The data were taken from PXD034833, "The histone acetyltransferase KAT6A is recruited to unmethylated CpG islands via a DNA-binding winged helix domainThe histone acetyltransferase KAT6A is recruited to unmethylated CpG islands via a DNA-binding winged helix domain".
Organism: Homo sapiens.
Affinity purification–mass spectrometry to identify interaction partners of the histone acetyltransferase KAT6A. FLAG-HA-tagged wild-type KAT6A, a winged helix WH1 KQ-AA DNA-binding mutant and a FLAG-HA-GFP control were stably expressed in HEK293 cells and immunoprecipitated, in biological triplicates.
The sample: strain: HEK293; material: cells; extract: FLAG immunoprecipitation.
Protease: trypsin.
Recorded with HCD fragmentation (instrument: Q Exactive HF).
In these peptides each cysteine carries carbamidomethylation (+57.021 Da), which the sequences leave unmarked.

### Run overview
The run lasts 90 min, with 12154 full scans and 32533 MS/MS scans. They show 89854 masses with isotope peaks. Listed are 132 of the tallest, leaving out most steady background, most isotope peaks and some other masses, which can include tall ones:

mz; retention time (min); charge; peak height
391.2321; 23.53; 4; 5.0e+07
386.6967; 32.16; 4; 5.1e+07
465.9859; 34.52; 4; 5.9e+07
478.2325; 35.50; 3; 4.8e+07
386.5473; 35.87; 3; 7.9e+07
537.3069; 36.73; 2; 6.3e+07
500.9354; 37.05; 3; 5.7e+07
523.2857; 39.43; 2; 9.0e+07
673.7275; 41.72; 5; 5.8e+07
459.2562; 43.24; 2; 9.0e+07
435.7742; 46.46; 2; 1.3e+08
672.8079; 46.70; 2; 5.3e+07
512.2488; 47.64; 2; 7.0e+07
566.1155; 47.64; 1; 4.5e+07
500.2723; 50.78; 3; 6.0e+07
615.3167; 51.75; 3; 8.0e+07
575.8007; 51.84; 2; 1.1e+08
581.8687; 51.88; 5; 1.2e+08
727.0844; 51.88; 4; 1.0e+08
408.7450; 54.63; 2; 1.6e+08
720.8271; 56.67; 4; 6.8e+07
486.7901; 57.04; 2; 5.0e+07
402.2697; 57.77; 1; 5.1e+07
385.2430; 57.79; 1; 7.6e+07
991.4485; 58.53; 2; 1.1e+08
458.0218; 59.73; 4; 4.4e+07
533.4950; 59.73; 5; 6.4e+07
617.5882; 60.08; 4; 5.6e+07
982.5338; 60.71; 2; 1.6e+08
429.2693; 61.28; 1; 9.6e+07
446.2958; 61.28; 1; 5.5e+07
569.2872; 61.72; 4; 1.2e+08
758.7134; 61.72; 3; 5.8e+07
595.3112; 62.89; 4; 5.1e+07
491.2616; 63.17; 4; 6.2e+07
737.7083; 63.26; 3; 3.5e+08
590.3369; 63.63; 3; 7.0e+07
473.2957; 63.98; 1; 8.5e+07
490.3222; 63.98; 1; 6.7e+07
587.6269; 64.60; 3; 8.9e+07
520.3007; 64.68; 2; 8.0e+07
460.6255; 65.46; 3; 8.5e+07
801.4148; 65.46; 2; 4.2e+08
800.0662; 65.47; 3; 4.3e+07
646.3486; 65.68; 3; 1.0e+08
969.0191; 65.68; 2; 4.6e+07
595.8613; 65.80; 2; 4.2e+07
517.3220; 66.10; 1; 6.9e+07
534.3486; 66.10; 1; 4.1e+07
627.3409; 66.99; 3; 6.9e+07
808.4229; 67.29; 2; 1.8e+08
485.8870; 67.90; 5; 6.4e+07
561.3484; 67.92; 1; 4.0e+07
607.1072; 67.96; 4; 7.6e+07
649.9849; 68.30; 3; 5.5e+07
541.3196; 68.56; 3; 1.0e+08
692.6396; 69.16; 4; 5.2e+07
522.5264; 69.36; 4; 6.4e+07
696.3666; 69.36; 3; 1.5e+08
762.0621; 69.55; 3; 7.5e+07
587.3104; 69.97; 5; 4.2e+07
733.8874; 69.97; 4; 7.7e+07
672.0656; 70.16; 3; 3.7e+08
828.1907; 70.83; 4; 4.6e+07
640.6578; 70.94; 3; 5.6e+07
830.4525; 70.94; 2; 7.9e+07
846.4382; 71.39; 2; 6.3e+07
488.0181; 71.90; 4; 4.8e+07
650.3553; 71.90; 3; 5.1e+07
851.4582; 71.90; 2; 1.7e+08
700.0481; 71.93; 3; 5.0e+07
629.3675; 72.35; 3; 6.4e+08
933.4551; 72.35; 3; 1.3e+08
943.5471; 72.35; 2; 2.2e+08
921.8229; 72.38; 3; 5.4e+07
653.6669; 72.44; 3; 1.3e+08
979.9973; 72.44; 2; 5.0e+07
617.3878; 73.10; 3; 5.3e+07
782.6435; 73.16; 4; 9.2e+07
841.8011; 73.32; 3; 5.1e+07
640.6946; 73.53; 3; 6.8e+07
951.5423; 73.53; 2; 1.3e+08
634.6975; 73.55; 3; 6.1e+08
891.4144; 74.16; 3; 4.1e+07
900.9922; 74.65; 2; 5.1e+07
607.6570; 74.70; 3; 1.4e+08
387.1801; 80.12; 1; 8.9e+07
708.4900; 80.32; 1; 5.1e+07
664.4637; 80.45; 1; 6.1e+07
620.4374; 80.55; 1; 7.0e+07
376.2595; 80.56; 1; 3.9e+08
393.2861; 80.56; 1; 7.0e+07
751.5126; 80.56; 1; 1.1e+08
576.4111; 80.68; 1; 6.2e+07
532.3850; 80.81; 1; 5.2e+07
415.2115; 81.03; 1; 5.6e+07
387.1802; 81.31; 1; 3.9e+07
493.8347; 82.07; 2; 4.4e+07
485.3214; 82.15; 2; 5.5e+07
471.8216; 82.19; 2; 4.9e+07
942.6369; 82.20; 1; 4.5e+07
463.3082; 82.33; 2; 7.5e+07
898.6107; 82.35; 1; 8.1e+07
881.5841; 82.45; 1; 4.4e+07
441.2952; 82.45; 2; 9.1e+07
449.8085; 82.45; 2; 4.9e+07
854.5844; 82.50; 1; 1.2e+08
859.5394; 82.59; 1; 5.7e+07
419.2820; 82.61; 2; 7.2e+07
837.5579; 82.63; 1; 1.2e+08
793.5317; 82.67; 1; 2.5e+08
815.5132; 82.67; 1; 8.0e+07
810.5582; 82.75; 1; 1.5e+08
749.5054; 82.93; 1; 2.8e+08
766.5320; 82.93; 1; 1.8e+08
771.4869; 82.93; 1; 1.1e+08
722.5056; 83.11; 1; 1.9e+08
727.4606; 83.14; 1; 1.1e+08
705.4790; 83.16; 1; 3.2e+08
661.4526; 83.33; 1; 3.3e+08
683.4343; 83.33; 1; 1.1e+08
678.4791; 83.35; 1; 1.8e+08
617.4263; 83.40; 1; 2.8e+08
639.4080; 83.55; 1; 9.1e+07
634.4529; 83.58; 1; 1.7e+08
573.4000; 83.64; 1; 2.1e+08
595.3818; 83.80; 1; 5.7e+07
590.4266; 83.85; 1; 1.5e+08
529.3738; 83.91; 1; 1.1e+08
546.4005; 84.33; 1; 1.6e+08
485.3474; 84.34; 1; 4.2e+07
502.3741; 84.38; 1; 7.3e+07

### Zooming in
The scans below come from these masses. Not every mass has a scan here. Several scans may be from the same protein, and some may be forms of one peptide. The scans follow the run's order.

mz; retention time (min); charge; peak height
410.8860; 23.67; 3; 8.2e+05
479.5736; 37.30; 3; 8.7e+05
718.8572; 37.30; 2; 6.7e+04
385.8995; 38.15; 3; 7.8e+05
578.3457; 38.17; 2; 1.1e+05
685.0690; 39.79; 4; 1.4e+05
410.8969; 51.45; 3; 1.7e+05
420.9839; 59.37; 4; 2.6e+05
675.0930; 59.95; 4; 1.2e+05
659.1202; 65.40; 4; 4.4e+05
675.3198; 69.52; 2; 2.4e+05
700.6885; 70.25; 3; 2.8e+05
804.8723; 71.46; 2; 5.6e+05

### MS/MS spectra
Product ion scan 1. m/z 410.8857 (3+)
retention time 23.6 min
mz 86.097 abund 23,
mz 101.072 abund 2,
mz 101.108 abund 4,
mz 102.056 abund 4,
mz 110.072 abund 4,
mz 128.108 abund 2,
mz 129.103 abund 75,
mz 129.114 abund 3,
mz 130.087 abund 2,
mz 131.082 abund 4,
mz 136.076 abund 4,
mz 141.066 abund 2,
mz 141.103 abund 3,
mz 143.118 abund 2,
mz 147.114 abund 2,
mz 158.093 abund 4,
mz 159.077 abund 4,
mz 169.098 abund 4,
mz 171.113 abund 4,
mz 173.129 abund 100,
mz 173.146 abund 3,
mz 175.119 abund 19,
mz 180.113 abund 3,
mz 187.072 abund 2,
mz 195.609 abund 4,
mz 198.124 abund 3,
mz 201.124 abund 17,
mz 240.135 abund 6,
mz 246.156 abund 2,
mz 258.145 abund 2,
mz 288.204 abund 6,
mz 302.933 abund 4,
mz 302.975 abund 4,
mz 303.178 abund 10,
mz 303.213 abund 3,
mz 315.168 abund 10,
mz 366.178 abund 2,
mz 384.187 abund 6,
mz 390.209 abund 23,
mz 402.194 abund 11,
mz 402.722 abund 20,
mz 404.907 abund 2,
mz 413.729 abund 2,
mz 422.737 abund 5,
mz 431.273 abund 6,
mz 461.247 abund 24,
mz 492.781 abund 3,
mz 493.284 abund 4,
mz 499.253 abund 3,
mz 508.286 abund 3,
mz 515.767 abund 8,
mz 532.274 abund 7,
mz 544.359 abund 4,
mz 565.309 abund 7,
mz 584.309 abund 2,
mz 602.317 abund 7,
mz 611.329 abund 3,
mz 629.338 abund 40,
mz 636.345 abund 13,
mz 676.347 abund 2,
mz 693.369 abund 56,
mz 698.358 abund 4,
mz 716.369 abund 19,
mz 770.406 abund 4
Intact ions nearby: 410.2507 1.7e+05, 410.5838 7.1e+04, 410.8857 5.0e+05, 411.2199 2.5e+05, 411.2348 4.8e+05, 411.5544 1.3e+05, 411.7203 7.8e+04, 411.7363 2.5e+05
Ions assigned: y_1 at 175.119, y_2 at 246.156, y_3 at 303.178, y_4 at 390.209, y_4^2+ at 195.609, y_5 at 461.247, y_7 at 629.338, y_7^2+ at 315.168, y_8 at 716.369, y_9^2+ at 422.737, y_11^2+ at 515.767, b_2 at 201.124, b_3 at 258.145, b_6 at 602.317, b_8 at 770.406, y_1-NH3 at 158.093, y_7-H2O at 611.329, y_8-H2O at 698.358, y_9-H2O^2+ at 413.729, b_3-H2O at 240.135, b_6-H2O at 584.309, a_2 at 173.129, int(AS-CO) at 131.082, int(AS-H2O) at 141.066, int(PA-CO) at 141.103, int(LG-CO) at 143.118, int(AS) at 159.077, int(PA) at 169.098, int(LG) at 171.113, int(GE) at 187.072, int(PAASG) at 384.187, immonium L/I at 86.097, immonium K at 101.108, immonium E at 102.056, immonium R at 129.114
ID: SLGEKSPAASGAR (99%)

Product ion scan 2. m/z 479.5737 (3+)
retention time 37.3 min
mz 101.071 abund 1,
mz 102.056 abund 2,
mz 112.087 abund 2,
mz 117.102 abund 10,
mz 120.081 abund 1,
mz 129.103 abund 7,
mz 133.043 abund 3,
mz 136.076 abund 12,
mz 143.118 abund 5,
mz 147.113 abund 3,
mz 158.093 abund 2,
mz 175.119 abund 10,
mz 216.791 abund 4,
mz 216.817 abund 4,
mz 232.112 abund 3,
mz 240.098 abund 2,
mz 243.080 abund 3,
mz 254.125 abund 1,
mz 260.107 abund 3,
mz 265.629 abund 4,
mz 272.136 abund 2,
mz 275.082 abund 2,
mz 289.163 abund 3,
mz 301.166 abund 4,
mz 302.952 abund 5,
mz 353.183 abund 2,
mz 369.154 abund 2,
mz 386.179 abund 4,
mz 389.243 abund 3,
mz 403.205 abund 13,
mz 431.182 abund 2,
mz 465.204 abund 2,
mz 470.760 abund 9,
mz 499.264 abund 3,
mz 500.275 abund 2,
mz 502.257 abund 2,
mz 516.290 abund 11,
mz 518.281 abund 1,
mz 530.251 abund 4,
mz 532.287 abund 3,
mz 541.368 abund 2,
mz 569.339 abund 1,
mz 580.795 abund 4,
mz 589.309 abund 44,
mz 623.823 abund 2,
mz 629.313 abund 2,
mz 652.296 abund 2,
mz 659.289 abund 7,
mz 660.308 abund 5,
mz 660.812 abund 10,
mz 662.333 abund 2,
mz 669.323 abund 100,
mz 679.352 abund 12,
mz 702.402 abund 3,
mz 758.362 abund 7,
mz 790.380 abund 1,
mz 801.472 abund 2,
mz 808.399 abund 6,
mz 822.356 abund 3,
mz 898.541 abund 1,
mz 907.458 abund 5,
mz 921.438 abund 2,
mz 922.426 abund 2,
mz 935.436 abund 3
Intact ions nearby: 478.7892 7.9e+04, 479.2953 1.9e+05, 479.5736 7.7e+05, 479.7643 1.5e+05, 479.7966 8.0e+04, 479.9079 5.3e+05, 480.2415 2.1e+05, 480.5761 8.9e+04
Ions assigned: y_1 at 147.113, y_6 at 679.352, y_8 at 907.458, b_4 at 530.251, b_6 at 758.362, y_1-H2O at 129.103, immonium R-NH3 at 112.087, immonium F at 120.081, immonium C(cam) at 133.043
ID: RRGCDLSFPSNK (90%)

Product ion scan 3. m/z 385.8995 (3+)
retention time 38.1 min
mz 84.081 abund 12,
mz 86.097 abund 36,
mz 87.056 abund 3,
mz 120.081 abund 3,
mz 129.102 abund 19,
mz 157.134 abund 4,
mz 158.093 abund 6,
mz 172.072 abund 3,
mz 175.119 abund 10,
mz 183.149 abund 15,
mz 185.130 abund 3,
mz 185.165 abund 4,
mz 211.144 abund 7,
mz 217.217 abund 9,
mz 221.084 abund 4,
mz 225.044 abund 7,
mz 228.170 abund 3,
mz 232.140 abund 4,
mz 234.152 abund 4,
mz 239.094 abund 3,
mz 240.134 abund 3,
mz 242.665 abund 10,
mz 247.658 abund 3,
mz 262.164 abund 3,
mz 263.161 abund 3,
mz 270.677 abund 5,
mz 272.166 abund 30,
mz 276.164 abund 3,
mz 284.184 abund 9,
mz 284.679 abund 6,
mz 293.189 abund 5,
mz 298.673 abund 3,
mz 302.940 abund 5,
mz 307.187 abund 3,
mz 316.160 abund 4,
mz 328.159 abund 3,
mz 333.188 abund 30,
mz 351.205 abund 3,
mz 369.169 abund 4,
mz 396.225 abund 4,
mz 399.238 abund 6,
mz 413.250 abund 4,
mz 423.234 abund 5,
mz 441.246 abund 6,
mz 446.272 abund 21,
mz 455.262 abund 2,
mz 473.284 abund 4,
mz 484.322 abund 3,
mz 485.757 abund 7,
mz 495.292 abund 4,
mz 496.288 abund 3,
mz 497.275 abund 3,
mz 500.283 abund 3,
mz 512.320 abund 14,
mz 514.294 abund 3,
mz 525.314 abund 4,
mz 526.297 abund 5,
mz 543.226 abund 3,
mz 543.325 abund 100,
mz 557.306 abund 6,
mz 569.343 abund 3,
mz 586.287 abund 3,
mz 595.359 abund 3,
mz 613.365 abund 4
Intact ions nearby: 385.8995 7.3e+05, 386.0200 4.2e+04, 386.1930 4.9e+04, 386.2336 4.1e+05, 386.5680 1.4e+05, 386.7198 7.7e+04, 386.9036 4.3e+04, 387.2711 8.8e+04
Ions assigned: y_1 at 175.119, y_2 at 232.140, y_3 at 333.188, y_4 at 446.272, y_5 at 543.325, y_5^2+ at 272.166, b_2 at 228.170, b_4 at 399.238, b_5 at 512.320, b_6 at 613.365, b_6^2+ at 307.187, y_1-NH3 at 158.093, y_3-NH3 at 316.160, y_5-H2O at 525.314, y_5-NH3 at 526.297, y_5-H2O^2+ at 263.161, b_2-NH3 at 211.144, b_5-NH3 at 495.292, b_5-H2O^2+ at 247.658, b_6-H2O at 595.359, b_6-NH3^2+ at 298.673, a_5 at 484.322, int(GN) at 172.072, int(KGNL) at 413.250, immonium K-NH3 at 84.081, immonium L/I at 86.097, immonium N at 87.056
ID: VKGNLTPLTGR (98%)

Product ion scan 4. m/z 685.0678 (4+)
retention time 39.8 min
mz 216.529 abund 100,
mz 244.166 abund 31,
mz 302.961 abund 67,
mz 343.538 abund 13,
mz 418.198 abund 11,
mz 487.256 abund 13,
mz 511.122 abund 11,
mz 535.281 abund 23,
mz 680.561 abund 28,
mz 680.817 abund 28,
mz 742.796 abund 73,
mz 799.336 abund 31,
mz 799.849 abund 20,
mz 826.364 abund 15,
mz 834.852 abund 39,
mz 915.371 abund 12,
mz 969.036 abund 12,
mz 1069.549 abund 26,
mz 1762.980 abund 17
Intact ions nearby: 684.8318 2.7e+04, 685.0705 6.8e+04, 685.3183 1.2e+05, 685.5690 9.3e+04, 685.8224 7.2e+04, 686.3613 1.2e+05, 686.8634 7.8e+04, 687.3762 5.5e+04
Ions assigned: y_2 at 244.166, y_10 at 1069.549, y_10^2+ at 535.281, b_9 at 915.371, b_14^2+ at 742.796, b_15^2+ at 799.336, b_16^2+ at 834.852, precursor-H2O^4+ at 680.561, precursor-NH3^4+ at 680.817
ID: [-17.0265]-QRGSETGSETHESDLAPSDKEAPTPK (60%)

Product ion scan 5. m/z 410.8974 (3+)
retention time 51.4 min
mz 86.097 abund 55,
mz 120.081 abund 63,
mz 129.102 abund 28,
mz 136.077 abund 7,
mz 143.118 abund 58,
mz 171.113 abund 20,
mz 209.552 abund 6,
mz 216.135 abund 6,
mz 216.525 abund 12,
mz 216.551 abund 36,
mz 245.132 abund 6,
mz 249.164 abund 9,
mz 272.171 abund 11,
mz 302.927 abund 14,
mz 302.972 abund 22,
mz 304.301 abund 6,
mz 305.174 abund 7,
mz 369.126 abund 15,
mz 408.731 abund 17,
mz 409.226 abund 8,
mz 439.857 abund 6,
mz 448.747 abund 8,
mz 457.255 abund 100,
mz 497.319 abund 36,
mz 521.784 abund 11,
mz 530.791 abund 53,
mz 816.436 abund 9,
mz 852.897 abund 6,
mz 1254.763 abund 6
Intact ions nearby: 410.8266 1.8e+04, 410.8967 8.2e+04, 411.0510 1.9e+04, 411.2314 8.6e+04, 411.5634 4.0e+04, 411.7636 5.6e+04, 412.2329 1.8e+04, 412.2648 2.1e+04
Ions assigned: y_2 at 272.171, y_7^2+ at 408.731, y_8^2+ at 457.255, y_8^3+ at 305.174, y_9^2+ at 530.791, b_2 at 171.113, y_8-NH3^2+ at 448.747, y_9-H2O^2+ at 521.784, a_2 at 143.118, int(MI) at 245.132, immonium L/I at 86.097, immonium F at 120.081
ID: AVFPSMIGRPR (90%)

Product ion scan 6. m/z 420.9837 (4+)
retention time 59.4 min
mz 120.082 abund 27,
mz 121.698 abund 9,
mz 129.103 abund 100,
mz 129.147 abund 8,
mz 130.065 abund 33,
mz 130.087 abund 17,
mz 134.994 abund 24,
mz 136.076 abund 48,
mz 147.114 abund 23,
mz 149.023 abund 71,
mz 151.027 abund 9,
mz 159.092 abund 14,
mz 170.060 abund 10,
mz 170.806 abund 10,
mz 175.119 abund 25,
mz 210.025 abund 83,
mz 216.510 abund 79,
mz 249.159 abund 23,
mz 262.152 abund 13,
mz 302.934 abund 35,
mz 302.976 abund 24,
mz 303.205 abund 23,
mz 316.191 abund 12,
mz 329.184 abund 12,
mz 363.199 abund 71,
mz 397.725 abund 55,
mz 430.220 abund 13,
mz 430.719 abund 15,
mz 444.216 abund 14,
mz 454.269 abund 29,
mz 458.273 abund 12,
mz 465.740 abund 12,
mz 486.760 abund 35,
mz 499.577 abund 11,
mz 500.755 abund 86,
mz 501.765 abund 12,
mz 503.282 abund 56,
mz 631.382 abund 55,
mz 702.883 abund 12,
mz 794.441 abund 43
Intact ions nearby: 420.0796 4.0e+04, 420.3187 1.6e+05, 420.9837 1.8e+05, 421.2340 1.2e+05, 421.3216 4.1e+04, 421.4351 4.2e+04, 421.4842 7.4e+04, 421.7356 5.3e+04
Ions assigned: y_1 at 147.114, y_3 at 303.205, y_5 at 503.282, y_6 at 631.382, y_6^2+ at 316.191, y_7 at 794.441, y_7^2+ at 397.725, y_8^2+ at 454.269, y_1-H2O at 129.103, y_1-NH3 at 130.087, y_12-NH3^2+ at 702.883, int(TNL) at 329.184, immonium Y at 136.076, immonium W at 159.092
ID: MKWTNLLYKAEGVK (90%)

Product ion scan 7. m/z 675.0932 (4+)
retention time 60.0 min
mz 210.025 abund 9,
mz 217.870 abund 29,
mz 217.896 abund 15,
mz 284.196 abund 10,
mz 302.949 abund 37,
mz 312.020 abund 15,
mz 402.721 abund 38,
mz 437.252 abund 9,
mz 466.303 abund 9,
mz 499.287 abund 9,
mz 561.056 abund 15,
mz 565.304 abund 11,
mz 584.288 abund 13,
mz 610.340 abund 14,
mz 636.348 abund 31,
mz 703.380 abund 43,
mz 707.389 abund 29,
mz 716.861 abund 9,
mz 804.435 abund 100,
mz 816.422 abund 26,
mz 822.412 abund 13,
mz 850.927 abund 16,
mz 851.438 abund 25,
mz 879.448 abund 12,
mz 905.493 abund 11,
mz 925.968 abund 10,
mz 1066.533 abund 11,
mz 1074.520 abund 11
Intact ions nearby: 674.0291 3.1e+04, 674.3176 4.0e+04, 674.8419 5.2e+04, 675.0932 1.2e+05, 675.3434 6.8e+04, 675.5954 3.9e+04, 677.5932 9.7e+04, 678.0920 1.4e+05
Ions assigned: y_3 at 437.252, y_4 at 565.304, y_5 at 636.348, y_6 at 707.389, y_7 at 804.435, y_7^2+ at 402.721, y_8 at 905.493, b_3 at 284.196, b_11^2+ at 610.340, b_13^2+ at 703.380, b_15^2+ at 816.422, b_20^2+ at 1066.533, b_5-H2O at 466.303
ID: ALVTVHVRDLDEGPECTPAAQYVR via the M+1 peak (90%)

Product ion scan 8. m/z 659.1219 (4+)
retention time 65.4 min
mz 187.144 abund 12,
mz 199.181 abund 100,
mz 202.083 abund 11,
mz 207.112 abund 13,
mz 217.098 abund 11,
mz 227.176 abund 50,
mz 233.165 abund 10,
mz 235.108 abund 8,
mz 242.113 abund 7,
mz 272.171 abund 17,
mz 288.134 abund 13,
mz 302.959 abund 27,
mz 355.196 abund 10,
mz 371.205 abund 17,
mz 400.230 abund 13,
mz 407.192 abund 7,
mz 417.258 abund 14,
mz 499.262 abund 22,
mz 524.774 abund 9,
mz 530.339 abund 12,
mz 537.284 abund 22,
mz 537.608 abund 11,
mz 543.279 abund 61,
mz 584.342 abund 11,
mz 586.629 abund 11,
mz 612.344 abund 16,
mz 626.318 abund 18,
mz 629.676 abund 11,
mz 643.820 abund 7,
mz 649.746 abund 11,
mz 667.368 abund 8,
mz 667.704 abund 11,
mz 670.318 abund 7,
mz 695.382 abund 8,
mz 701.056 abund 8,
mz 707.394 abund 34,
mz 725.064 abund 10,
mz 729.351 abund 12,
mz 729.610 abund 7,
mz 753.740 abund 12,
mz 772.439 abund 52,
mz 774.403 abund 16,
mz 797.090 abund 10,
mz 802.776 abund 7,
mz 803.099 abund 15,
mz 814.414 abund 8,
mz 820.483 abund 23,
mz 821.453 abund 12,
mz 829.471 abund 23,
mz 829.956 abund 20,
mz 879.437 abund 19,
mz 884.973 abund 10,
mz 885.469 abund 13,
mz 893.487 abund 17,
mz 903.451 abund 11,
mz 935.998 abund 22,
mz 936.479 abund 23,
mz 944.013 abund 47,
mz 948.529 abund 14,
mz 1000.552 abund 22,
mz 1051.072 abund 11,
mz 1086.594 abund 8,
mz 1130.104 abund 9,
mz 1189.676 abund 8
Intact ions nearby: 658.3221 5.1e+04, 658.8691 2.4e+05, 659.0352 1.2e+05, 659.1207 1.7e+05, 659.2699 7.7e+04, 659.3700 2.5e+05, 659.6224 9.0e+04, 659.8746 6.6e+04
Ions assigned: y_2 at 272.171, y_3 at 400.230, y_4 at 537.284, y_6 at 707.394, y_7 at 820.483, y_8 at 948.529, y_10 at 1189.676, y_13^2+ at 772.439, y_14^2+ at 829.471, y_15^2+ at 893.487, y_16^2+ at 944.013, y_16^3+ at 629.676, y_17^2+ at 1000.552, y_17^3+ at 667.368, y_18^2+ at 1051.072, y_18^3+ at 701.056, y_19^2+ at 1086.594, y_20^2+ at 1130.104, y_20^3+ at 753.740, y_21^3+ at 802.776, b_2 at 227.176, y_15-NH3^2+ at 884.973, a_2 at 199.181, int(FS-CO) at 207.112, int(FS-H2O) at 217.098, int(FS) at 235.108, int(PEK) at 355.196, int(FSAT) at 407.192, y_17^3+ 13C at 667.704, y_15-NH3^2+ 13C at 885.469
ID: LLFSATLTQNPEKLQQLGLHQPR via the M+1 peak (99%)

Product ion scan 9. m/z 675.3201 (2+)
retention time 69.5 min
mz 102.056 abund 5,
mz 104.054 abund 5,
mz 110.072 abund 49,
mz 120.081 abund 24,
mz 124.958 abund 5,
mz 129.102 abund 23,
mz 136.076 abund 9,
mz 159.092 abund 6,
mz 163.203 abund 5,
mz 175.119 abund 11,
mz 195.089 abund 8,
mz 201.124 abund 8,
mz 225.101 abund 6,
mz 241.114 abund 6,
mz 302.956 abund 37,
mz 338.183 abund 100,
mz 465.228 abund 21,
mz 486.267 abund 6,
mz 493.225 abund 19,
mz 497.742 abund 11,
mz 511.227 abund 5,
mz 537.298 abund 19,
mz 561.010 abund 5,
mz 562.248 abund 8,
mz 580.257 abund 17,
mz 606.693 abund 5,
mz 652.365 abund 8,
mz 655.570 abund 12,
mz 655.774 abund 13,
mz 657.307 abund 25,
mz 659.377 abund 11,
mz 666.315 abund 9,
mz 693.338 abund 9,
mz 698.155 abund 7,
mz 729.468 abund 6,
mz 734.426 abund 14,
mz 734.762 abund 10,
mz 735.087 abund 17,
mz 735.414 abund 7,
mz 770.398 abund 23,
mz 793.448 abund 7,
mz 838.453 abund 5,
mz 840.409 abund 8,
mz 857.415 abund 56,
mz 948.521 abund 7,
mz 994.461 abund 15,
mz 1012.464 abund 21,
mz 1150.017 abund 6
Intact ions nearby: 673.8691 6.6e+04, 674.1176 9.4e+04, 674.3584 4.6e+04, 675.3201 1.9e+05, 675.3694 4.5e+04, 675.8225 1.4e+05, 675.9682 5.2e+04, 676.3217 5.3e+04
Ions assigned: y_1 at 175.119, y_2 at 338.183, y_5 at 657.307, y_7 at 857.415, y_8^2+ at 497.742, b_4 at 493.225, b_5 at 580.257, b_6 at 693.338, b_7 at 840.409, b_9 at 1012.464, b_5-H2O at 562.248, a_4 at 465.228, precursor-H2O^2+ at 666.315, int(SL) at 201.124, int(HS) at 225.101, immonium M at 104.054, immonium H at 110.072, immonium F at 120.081, immonium Y at 136.076
ID: [-17.0265]-QLMHSLFGDYR (99%)

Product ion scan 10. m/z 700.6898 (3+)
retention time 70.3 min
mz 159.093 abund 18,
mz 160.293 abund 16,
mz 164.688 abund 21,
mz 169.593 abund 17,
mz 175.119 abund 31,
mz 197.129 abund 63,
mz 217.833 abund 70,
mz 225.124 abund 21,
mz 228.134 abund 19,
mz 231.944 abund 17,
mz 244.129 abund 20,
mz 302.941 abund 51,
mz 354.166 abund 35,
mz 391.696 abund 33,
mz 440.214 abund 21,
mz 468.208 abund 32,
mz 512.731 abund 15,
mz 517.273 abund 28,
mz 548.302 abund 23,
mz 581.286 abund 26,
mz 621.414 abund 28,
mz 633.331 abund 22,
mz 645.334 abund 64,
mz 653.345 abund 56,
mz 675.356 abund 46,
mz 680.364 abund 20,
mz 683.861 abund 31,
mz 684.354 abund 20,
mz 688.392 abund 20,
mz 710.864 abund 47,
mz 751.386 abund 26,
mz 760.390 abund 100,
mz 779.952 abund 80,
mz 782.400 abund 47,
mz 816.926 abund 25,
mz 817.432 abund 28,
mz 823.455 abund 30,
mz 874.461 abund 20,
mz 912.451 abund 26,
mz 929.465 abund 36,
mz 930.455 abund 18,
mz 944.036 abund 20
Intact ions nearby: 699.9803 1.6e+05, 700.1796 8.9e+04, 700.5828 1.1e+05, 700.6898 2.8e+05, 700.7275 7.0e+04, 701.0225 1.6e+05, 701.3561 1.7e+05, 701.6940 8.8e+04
Ions assigned: y_1 at 175.119, y_4 at 517.273, y_5 at 645.334, y_6 at 782.400, y_6^2+ at 391.696, y_7 at 929.465, y_10^2+ at 653.345, y_11^2+ at 710.864, y_12^2+ at 760.390, y_13^2+ at 816.926, b_2 at 225.124, b_3 at 354.166, b_4 at 468.208, b_5 at 581.286, b_6 at 680.364, y_12-H2O^2+ at 751.386, a_2 at 197.129, a_4 at 440.214, int(NI) at 228.134, int(DK) at 244.129, y_13^2+ 13C at 817.432
ID: [-17.0265]-QIENIVDKTFFHQENVR (99%)

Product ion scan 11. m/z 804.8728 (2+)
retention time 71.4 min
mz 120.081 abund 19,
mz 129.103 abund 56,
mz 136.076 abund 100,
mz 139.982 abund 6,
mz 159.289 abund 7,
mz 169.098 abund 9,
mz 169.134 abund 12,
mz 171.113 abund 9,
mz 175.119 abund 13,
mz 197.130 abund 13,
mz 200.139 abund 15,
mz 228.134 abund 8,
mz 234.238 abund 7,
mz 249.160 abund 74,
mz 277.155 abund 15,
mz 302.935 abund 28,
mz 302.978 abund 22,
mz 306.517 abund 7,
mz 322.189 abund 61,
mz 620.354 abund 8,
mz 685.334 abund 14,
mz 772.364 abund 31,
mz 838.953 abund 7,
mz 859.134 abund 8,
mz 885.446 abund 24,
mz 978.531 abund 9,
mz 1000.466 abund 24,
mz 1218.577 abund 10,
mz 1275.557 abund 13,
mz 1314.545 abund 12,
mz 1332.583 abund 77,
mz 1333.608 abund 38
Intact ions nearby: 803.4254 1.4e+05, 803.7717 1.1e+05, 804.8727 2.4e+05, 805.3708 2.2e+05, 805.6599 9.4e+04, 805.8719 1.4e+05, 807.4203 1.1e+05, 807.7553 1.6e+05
Ions assigned: y_1 at 175.119, y_2 at 322.189, y_5 at 685.334, y_6 at 772.364, y_7 at 885.446, y_8 at 1000.466, y_11 at 1275.557, y_12 at 1332.583, b_2 at 277.155, a_2 at 249.160, int(LG) at 171.113, int(LGG) at 228.134, immonium F at 120.081, immonium Y at 136.076
ID: YLGGSMDLSTFDFR (99%)

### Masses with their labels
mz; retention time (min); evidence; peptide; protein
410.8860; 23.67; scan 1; SLGEKSPAASGAR; SURF6
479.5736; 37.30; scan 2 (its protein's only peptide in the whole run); RRGCDLSFPSNK; CHFR (rests on one peptide)
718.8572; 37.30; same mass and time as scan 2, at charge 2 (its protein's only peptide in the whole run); RRGCDLSFPSNK; CHFR (rests on one peptide)
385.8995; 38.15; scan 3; VKGNLTPLTGR; SURF6
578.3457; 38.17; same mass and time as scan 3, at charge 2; VKGNLTPLTGR; SURF6
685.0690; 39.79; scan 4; [-17.0265]-QRGSETGSETHESDLAPSDKEAPTPK (uncertain); PRRC2A, if the peptide is right
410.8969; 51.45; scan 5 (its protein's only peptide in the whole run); AVFPSMIGRPR; ACTBL2 (rests on one peptide)
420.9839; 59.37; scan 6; MKWTNLLYKAEGVK; SURF6
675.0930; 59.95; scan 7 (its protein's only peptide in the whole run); ALVTVHVRDLDEGPECTPAAQYVR via the M+1 peak; DSC3, a contaminant (rests on one peptide)
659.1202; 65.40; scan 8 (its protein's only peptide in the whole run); LLFSATLTQNPEKLQQLGLHQPR via the M+1 peak; DDX51 (rests on one peptide)
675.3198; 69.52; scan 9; [-17.0265]-QLMHSLFGDYR; C8orf33
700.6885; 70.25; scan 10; [-17.0265]-QIENIVDKTFFHQENVR; LSG1
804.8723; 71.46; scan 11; YLGGSMDLSTFDFR; MBD3

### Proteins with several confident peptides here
- Scans 1, 3 and 6: 3 peptides of Surfeit locus protein 6 (SURF6, O75683). These scans cover residues 69-81, 224-234 and 268-281 of its 361 residues.